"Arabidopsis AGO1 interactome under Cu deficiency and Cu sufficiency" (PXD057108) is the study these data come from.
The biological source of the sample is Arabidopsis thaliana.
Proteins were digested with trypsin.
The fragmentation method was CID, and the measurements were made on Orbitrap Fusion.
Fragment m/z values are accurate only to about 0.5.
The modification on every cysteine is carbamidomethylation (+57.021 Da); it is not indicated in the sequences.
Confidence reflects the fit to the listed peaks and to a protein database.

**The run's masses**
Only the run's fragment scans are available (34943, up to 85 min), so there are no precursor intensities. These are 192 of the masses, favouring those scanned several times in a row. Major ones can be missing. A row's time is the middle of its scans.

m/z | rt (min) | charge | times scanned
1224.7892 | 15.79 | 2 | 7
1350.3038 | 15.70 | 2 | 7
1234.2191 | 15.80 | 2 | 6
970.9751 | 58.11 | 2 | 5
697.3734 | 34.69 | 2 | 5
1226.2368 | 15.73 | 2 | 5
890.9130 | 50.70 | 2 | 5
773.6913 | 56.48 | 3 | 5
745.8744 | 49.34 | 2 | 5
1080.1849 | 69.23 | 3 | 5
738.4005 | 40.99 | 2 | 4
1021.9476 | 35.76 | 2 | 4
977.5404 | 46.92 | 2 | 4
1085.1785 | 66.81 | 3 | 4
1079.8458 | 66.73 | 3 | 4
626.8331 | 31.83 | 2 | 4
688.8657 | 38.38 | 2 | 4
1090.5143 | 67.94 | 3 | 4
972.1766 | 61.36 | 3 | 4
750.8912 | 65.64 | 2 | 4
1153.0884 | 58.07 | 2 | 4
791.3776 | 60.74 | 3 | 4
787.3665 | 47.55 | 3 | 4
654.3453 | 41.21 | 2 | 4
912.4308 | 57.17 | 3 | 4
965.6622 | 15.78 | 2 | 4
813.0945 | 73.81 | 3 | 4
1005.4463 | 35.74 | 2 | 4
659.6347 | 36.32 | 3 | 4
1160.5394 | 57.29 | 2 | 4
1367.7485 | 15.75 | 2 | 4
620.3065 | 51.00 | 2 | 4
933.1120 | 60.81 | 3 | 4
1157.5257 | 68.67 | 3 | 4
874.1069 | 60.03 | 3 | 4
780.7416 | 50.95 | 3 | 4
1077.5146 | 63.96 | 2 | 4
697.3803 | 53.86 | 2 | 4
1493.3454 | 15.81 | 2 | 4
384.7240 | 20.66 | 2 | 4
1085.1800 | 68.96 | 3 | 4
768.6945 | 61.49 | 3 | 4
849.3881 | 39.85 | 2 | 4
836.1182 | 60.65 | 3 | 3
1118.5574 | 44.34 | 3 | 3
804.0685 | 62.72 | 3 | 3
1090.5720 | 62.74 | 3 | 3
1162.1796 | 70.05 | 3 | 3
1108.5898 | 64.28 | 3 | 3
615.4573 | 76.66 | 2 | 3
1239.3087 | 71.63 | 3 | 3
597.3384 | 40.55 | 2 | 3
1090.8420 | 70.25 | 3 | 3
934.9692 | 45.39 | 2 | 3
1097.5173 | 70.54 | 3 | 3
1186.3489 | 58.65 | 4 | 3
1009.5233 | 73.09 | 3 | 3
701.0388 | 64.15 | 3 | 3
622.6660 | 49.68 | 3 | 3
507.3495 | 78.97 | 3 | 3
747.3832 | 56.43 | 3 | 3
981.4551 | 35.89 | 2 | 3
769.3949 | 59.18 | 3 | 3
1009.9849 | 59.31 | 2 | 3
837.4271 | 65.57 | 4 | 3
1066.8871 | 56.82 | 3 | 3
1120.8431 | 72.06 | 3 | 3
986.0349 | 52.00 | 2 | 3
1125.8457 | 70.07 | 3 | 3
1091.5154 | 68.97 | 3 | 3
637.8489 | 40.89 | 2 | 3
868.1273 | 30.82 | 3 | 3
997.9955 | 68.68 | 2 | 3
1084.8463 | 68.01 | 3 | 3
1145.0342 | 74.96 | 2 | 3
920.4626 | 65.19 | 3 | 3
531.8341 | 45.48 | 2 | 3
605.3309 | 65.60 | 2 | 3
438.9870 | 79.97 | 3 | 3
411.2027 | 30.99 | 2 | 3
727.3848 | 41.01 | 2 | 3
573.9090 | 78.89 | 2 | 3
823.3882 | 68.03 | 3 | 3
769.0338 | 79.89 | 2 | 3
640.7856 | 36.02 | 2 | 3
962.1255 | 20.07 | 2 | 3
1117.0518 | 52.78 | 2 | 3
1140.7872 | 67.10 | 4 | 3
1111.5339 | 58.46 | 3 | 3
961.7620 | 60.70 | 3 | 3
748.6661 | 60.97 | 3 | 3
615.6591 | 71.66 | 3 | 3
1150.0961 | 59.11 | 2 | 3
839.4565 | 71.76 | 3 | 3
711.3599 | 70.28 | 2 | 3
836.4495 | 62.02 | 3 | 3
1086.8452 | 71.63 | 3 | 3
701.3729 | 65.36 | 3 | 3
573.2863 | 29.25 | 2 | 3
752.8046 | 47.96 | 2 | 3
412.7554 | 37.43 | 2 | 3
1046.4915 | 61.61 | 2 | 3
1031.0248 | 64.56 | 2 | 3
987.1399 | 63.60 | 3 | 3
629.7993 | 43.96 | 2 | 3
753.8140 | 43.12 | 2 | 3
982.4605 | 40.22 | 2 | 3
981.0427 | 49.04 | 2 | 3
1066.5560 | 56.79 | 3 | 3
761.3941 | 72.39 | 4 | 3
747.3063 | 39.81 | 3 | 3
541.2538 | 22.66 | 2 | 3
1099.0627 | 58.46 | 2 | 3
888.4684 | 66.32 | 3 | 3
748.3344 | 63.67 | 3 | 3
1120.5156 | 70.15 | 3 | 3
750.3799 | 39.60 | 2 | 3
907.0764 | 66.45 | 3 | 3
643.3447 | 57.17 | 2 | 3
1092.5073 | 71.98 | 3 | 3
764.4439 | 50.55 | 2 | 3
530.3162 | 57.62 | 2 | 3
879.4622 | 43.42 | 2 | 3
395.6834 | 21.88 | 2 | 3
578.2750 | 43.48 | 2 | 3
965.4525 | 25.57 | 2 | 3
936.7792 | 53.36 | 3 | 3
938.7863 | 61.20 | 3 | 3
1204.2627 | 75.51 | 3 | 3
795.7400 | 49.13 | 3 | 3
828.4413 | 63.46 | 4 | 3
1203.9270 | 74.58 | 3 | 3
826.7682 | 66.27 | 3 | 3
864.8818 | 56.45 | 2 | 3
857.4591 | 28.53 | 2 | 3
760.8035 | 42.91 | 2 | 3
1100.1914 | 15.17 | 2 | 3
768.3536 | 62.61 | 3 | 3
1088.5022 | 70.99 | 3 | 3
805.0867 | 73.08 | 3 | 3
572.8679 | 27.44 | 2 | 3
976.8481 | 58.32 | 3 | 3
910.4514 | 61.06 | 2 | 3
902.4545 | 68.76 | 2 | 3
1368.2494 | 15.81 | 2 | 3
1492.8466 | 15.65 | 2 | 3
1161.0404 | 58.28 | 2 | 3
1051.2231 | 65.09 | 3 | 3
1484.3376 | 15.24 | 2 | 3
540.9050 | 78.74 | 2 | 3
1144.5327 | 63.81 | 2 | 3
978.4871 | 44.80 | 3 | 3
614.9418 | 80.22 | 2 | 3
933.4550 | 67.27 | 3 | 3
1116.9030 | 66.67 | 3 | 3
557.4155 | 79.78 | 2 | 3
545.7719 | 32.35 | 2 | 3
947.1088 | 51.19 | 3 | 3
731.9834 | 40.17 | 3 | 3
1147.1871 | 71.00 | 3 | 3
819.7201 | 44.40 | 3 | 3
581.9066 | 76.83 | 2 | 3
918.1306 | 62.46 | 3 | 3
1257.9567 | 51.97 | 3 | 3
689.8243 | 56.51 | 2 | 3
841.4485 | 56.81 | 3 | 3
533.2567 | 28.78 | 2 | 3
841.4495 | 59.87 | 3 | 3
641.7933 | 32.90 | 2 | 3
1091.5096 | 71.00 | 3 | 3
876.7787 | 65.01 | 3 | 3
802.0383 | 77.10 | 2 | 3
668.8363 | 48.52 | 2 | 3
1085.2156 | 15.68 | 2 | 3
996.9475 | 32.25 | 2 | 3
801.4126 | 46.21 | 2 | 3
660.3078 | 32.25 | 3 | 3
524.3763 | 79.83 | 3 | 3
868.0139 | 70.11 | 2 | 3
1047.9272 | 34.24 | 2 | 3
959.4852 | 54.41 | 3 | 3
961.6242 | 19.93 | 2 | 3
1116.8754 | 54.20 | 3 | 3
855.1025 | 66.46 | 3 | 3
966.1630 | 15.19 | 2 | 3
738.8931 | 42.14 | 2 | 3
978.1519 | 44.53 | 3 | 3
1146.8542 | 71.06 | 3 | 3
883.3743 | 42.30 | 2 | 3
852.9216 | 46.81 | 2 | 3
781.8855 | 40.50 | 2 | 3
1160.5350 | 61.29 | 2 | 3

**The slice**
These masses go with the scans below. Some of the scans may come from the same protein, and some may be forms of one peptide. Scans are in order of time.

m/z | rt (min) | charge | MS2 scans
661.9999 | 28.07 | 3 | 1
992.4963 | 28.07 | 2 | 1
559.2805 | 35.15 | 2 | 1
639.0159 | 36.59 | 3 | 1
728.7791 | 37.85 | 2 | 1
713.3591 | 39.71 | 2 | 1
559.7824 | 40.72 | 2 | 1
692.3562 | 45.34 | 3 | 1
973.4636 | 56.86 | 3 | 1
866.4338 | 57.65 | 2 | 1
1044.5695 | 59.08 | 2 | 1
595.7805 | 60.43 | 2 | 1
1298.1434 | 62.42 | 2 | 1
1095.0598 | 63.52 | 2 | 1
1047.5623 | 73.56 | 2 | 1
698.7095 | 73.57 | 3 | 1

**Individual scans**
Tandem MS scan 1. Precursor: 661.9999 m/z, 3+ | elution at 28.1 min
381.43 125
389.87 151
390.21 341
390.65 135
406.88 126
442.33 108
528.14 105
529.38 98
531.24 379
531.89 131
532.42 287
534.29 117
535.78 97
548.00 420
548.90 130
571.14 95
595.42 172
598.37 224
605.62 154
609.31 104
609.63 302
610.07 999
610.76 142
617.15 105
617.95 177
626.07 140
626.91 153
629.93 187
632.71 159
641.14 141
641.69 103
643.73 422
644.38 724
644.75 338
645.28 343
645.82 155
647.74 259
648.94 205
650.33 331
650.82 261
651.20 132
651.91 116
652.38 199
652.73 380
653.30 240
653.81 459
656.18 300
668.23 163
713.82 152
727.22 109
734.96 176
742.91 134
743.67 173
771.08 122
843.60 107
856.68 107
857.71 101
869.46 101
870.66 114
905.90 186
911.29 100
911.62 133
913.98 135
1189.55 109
Proposed peptide: GTGQRPSGQGFDQHSAVVR
Confidence in the match: 99%
From: Btz domain-containing protein (C24_LOCUS1577, A0A5S9UHV7)
Annotation:
531.24  y(5)
668.23  y(6)
911.62  y(8)
650.82  y(12)²⁺
742.91  y(14)²⁺
548.00  y(15)³⁺
609.63  y(17)³⁺
869.46  b(9)
771.08  b(15)²⁺
656.18  parent-H2O³⁺

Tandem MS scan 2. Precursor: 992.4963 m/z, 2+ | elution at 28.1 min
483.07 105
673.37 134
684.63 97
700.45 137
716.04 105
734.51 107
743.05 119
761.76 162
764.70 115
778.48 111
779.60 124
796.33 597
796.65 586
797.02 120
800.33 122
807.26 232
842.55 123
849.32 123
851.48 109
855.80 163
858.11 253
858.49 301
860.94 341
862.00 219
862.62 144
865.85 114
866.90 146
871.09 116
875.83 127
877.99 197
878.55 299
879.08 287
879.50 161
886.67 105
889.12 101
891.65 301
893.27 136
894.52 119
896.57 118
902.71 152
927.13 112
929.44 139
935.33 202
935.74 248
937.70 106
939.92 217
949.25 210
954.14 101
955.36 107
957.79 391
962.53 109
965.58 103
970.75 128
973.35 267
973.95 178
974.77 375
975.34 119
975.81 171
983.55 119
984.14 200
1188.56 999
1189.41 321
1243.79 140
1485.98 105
Proposed peptide: GTGQRPSGQGFDQHSAVVR
Confidence in the match: 90%
From: Btz domain-containing protein (C24_LOCUS1577, A0A5S9UHV7)
Annotation:
796.33  y(7)
1243.79  y(11)
743.05  y(14)²⁺
1188.56  b(12)
778.48  y(7)-H2O
851.48  b(9)-H2O
983.55  parent-H2O²⁺
1189.41  b(12) iso1

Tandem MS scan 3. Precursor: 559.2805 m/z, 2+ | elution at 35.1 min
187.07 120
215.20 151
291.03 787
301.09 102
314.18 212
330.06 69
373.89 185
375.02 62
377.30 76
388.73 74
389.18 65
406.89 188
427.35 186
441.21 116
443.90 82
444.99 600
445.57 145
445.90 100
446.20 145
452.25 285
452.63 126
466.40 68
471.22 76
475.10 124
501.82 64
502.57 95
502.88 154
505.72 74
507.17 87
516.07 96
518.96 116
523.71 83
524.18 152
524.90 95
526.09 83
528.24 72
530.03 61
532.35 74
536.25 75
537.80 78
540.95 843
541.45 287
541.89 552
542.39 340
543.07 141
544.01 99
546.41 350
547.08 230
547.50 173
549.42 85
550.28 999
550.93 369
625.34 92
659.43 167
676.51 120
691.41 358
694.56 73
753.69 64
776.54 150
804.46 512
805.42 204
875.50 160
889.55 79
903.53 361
Proposed peptide: DVVLDQADSR
Confidence in the match: 99%
From: RAF-like serine/threonine-protein kinase 20 (RAF20, Q9SAJ2)
Annotation:
377.30  y(3)
691.41  y(6)
804.46  y(7)
903.53  y(8)
501.82  y(9)²⁺
215.20  b(2)
314.18  b(3)
427.35  b(4)
542.39  b(5)
550.28  parent-H2O²⁺
805.42  y(7) iso1

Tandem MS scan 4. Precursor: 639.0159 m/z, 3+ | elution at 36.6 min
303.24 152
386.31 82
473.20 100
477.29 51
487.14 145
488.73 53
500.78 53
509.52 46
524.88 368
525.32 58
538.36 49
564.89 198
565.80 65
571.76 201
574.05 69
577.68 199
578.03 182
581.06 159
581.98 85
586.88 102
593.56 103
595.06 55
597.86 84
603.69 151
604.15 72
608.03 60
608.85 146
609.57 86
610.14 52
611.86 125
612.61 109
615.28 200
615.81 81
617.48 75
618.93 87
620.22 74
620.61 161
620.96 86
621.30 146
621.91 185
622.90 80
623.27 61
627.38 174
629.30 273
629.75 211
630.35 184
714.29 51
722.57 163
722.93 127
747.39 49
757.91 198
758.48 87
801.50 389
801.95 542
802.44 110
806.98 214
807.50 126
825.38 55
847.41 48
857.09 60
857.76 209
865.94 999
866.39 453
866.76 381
Proposed peptide: no peptide assigned

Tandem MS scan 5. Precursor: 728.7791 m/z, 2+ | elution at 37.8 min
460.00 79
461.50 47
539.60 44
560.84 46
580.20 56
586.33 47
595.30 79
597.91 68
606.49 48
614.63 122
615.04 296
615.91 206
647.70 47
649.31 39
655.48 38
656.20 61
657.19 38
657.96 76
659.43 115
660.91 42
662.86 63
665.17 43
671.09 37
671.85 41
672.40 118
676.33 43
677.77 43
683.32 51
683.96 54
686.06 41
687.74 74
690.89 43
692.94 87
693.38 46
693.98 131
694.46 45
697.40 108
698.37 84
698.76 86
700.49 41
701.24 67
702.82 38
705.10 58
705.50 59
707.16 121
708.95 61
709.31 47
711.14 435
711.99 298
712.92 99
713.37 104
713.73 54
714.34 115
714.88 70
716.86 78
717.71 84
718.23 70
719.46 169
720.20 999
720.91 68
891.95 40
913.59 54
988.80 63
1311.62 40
Proposed peptide: no peptide assigned

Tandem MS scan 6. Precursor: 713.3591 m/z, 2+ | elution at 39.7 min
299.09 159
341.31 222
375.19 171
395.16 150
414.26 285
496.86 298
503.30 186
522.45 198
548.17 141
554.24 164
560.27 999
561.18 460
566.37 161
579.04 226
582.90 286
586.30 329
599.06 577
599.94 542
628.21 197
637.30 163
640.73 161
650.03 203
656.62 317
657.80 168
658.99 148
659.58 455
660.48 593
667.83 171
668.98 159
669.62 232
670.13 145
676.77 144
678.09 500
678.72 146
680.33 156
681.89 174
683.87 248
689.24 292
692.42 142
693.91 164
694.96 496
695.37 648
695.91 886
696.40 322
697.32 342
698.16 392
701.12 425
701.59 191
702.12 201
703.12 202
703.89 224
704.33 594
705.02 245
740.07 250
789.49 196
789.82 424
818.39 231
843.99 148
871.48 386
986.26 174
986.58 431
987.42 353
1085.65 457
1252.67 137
Proposed peptide: IGVAVDFSDCSKK
Confidence in the match: 99%
From: hypothetical protein (At3g17020, A0A384KJY5)
Annotation:
522.45  y(4)
637.30  y(5)
871.48  y(7)
986.58  y(8)
1085.65  y(9)
579.04  y(10)²⁺
341.31  b(4)
789.49  b(8)
704.33  parent-H2O²⁺

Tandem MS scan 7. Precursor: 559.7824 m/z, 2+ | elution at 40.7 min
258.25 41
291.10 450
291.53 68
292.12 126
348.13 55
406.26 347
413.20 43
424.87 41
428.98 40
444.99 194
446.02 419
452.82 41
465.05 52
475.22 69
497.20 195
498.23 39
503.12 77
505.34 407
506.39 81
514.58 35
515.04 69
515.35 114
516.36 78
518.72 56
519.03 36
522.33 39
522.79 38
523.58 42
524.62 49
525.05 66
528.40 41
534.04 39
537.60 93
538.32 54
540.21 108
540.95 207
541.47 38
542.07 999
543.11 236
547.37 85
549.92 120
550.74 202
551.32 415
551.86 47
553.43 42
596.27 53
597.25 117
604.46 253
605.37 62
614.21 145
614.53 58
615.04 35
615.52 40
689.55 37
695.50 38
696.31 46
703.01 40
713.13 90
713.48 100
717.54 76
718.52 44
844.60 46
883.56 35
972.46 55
Proposed peptide: DGNDLVVMQK
Confidence in the match: 99%
From: hypothetical protein (AT9943_LOCUS18035, A0A7G2F4B1)
Annotation:
406.26  y(3)
505.34  y(4)
604.46  y(5)
717.54  y(6)
515.35  b(5)
614.21  b(6)
713.48  b(7)
844.60  b(8)
972.46  b(9)
497.20  b(5)-H2O
596.27  b(6)-H2O
597.25  b(6)-NH3
695.50  b(7)-H2O
696.31  b(7)-NH3
550.74  parent-H2O²⁺
506.39  y(4) iso1
605.37  y(5) iso1
718.52  y(6) iso1

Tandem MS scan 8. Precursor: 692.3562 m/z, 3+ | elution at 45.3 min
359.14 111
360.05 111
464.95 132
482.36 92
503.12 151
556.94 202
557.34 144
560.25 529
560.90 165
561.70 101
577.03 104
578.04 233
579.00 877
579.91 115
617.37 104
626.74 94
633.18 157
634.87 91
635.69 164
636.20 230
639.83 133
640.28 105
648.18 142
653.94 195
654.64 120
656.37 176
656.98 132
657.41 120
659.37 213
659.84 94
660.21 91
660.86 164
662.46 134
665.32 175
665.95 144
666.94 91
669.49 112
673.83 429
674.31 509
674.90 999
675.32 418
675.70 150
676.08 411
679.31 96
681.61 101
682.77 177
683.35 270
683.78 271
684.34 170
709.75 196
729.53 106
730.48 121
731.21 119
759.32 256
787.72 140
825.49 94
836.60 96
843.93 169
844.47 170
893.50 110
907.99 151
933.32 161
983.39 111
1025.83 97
Proposed peptide: EIKDEDARLIYINDPDR
Confidence in the match: 50%
From: Phospholipid-transporting ATPase 1 (ALA1, P98204), if the peptide is right
Annotation:
729.53  y(6)
560.25  y(9)²⁺
731.21  y(12)²⁺
674.31  b(11)²⁺
787.72  b(13)²⁺
893.50  b(15)²⁺
730.48  b(12)²⁺ or b(6)

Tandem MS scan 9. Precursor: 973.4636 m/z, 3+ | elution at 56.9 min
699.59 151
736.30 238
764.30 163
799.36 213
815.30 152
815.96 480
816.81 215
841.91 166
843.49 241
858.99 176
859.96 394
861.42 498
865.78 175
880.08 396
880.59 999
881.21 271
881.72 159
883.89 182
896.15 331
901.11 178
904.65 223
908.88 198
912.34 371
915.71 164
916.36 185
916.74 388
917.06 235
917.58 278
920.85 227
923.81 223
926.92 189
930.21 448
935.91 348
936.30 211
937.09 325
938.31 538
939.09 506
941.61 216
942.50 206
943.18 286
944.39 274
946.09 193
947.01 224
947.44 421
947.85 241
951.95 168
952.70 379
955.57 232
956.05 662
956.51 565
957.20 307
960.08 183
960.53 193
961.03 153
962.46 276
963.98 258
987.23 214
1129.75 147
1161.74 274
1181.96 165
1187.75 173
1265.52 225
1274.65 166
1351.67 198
Proposed peptide: DSSTNTLNDLVKPMESPEVAENGVSER
Confidence in the match: 60%
From: Btz domain-containing protein (C24_LOCUS1577, A0A5S9UHV7), if the peptide is right
Annotation:
861.42  y(8)
960.53  y(9)
815.96  y(15)²⁺
880.08  y(16)²⁺
915.71  b(17)²⁺
1129.75  b(21)²⁺

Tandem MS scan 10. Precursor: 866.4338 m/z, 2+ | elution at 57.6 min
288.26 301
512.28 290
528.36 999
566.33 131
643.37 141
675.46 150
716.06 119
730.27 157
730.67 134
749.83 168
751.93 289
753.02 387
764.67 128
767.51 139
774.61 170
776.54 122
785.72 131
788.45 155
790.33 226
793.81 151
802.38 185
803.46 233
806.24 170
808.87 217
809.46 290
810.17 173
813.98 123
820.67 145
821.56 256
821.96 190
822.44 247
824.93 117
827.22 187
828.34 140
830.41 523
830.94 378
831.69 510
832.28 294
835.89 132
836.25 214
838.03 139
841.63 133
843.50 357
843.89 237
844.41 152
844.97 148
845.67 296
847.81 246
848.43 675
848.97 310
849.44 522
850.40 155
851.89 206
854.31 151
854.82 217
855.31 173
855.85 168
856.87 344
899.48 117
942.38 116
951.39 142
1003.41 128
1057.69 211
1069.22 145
Proposed peptide: [Gln->pyro-Glu]-QISEAYDVLSDPQKR
Confidence in the match: 90%
From: hypothetical protein (AT9943_LOCUS18035, A0A7G2F4B1)
Annotation:
528.36  y(4)
643.37  y(5)
730.27  y(6)
843.50  y(7)
1057.69  y(9)
512.28  b(5)
675.46  b(6)
790.33  b(7)

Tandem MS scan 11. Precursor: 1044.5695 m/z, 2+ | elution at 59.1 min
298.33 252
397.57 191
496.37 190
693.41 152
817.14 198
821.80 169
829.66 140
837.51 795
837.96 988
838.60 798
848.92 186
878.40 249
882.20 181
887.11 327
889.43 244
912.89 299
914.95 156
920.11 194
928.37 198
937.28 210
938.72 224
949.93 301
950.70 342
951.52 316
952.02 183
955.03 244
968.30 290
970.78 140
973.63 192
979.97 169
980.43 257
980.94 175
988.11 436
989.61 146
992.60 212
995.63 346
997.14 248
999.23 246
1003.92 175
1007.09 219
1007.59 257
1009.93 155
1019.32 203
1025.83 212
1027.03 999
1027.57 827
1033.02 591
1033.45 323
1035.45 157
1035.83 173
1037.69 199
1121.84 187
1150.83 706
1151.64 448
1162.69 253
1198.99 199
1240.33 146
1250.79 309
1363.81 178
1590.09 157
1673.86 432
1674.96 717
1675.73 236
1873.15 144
Proposed peptide: TLTVPVNNVISPSYEEVVK
Confidence in the match: 90%
From: hypothetical protein (AT9943_LOCUS18035, A0A7G2F4B1)
Annotation:
950.70  y(8)
1037.69  y(9)
1150.83  y(10)
1363.81  y(12)
1673.86  y(15)
837.51  y(15)²⁺
887.11  y(16)²⁺
938.72  b(9)
298.33  b(3)-H2O
397.57  b(4)-H2O
821.80  b(8)-H2O
1121.84  b(11)-NH3
1035.83  parent-H2O²⁺
1151.64  y(10) iso1

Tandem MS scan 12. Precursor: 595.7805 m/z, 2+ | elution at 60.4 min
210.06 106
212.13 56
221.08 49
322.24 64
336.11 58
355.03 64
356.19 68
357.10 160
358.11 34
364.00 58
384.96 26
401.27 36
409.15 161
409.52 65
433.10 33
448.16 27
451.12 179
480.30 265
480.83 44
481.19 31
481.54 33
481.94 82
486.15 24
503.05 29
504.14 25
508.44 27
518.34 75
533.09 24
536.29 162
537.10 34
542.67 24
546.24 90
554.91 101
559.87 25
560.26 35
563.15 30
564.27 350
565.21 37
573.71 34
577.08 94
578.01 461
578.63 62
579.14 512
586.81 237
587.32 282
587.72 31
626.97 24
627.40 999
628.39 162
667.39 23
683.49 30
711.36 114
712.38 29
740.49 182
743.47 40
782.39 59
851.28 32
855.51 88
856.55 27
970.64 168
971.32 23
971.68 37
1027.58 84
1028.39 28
Proposed peptide: YGDDIFASFR
Confidence in the match: 99%
From: hypothetical protein (AT9943_LOCUS18035, A0A7G2F4B1)
Annotation:
322.24  y(2)
409.15  y(3)
480.30  y(4)
627.40  y(5)
740.49  y(6)
855.51  y(7)
970.64  y(8)
1027.58  y(9)
221.08  b(2)
336.11  b(3)
451.12  b(4)
564.27  b(5)
711.36  b(6)
782.39  b(7)
546.24  b(5)-H2O
536.29  a(5)
586.81  parent-H2O²⁺
565.21  b(5) iso1
628.39  y(5) iso1
712.38  b(6) iso1
856.55  y(7) iso1
1028.39  y(9) iso1

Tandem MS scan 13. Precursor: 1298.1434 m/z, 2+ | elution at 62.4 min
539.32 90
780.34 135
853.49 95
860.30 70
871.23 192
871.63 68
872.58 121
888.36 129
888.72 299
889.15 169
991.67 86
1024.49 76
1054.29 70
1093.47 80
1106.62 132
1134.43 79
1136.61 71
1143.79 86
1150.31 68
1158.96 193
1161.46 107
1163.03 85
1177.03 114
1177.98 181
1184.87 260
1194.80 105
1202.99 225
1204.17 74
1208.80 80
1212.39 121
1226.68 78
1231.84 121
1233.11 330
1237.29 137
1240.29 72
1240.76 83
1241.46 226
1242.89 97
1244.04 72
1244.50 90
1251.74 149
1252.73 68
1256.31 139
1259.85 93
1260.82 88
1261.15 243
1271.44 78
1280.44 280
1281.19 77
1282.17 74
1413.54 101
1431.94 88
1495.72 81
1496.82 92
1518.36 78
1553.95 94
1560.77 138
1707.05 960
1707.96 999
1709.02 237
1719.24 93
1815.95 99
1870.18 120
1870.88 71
Proposed peptide: no peptide assigned

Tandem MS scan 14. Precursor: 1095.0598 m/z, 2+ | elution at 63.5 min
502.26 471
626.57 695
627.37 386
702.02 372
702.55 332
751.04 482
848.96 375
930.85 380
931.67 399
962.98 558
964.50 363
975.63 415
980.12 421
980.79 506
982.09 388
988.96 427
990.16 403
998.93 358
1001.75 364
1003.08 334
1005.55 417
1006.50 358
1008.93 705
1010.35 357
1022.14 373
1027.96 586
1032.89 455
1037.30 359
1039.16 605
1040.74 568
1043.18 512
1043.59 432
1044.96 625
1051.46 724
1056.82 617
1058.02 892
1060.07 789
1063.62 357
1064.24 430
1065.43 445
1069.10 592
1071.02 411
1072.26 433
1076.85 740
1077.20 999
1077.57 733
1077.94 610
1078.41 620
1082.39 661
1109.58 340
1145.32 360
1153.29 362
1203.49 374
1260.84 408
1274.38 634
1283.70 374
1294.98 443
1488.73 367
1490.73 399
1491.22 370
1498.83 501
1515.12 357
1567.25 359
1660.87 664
Proposed peptide: NSTLLGLDSSSANNLAELDVR
Confidence in the match: 90%
From: RAF-like serine/threonine-protein kinase 20 (RAF20, Q9SAJ2)
Annotation:
502.26  y(4)
702.55  y(6)
1043.59  y(9)
1490.73  y(14)
1660.87  y(16)

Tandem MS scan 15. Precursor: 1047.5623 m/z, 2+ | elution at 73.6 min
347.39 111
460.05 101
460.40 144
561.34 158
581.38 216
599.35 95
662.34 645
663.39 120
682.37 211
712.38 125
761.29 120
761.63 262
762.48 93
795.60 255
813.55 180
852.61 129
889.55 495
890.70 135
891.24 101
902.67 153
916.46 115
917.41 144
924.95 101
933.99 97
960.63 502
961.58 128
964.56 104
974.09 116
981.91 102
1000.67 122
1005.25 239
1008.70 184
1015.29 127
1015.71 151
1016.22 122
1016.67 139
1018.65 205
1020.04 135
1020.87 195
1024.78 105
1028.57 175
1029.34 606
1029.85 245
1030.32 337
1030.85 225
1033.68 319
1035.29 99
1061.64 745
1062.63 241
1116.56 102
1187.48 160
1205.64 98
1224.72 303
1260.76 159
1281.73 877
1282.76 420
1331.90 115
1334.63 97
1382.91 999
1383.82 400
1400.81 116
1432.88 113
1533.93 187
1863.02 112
Proposed peptide: ISLVDALTGYTAQVTTLDGR
Confidence in the match: 99%
From: hypothetical protein (AT9943_LOCUS18035, A0A7G2F4B1)
Annotation:
347.39  y(3)
460.40  y(4)
561.34  y(5)
662.34  y(6)
761.63  y(7)
889.55  y(8)
960.63  y(9)
1061.64  y(10)
1224.72  y(11)
1281.73  y(12)
1382.91  y(13)
891.24  y(17)²⁺
599.35  b(6)
712.38  b(7)
813.55  b(8)
1033.68  b(10)
1205.64  b(12)
1432.88  b(14)
1533.93  b(15)
1863.02  b(18)
581.38  b(6)-H2O
795.60  b(8)-H2O
852.61  b(9)-H2O
1015.71  b(10)-H2O
663.39  y(6) iso1
762.48  y(7) iso1
890.70  y(8) iso1
961.58  y(9) iso1
1062.63  y(10) iso1
1282.76  y(12) iso1
1383.82  y(13) iso1

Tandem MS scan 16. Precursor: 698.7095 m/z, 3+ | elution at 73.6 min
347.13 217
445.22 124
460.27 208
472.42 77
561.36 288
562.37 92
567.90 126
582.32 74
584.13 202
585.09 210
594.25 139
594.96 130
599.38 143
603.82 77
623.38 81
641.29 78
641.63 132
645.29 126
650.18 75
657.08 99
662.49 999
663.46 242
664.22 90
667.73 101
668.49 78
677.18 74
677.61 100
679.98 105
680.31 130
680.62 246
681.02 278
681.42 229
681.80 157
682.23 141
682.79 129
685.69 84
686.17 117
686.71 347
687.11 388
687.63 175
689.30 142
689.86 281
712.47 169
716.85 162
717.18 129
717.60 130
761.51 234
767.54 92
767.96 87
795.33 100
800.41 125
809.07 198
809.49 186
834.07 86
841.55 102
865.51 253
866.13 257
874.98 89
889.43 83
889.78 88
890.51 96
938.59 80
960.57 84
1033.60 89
The same neutral mass as scan 15, in a different charge state and at about the same time. Shared peaks include that scan's b(10), y(3), y(4), y(5), y(6), y(7), y(8) and y(9).
Proposed peptide: ISLVDALTGYTAQVTTLDGR
Confidence in the match: 99%
From: hypothetical protein (AT9943_LOCUS18035, A0A7G2F4B1)
Annotation:
347.13  y(3)
460.27  y(4)
561.36  y(5)
662.49  y(6)
761.51  y(7)
889.43  y(8)
960.57  y(9)
641.63  y(12)²⁺
841.55  y(16)²⁺
599.38  b(6)
712.47  b(7)
1033.60  b(10)
567.90  b(11)²⁺
716.85  b(14)²⁺
767.54  b(15)²⁺
938.59  y(18)-H2O²⁺
582.32  b(6)-NH3
562.37  y(5) iso1
663.46  y(6) iso1

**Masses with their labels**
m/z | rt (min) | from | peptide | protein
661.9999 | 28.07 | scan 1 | GTGQRPSGQGFDQHSAVVR | Btz domain-containing protein (A0A5S9UHV7)
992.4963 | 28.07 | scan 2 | GTGQRPSGQGFDQHSAVVR | Btz domain-containing protein (A0A5S9UHV7)
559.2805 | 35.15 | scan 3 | DVVLDQADSR | RAF20
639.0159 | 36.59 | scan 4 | unassigned | -
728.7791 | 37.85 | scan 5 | unassigned | -
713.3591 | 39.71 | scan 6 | IGVAVDFSDCSKK | hypothetical protein (A0A384KJY5)
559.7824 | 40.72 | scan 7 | DGNDLVVMQK | hypothetical protein (A0A7G2F4B1)
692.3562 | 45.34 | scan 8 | EIKDEDARLIYINDPDR (only a guess) | ALA1, if the peptide is right
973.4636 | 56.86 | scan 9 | DSSTNTLNDLVKPMESPEVAENGVSER (uncertain) | Btz domain-containing protein (A0A5S9UHV7), if the peptide is right
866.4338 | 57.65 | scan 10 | [Gln->pyro-Glu]-QISEAYDVLSDPQKR | hypothetical protein (A0A7G2F4B1)
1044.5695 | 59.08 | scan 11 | TLTVPVNNVISPSYEEVVK | hypothetical protein (A0A7G2F4B1)
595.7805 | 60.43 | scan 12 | YGDDIFASFR | hypothetical protein (A0A7G2F4B1)
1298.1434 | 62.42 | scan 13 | unassigned | -
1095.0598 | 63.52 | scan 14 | NSTLLGLDSSSANNLAELDVR | RAF20
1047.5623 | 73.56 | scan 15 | ISLVDALTGYTAQVTTLDGR | hypothetical protein (A0A7G2F4B1)
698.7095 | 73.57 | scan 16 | ISLVDALTGYTAQVTTLDGR | hypothetical protein (A0A7G2F4B1)

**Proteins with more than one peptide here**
- Scans 3 and 14: 2 peptides of RAF-like serine/threonine-protein kinase 20 (RAF20, Q9SAJ2). These scans cover residues 313-333 and 837-846 of its 1248 residues.
- Scans 7, 10, 11, 12, 15 and 16: 5 peptides of hypothetical protein (AT9943_LOCUS18035, A0A7G2F4B1). These scans cover residues 1382-1396, 1466-1475 and 1578-1626 of its 1668 residues.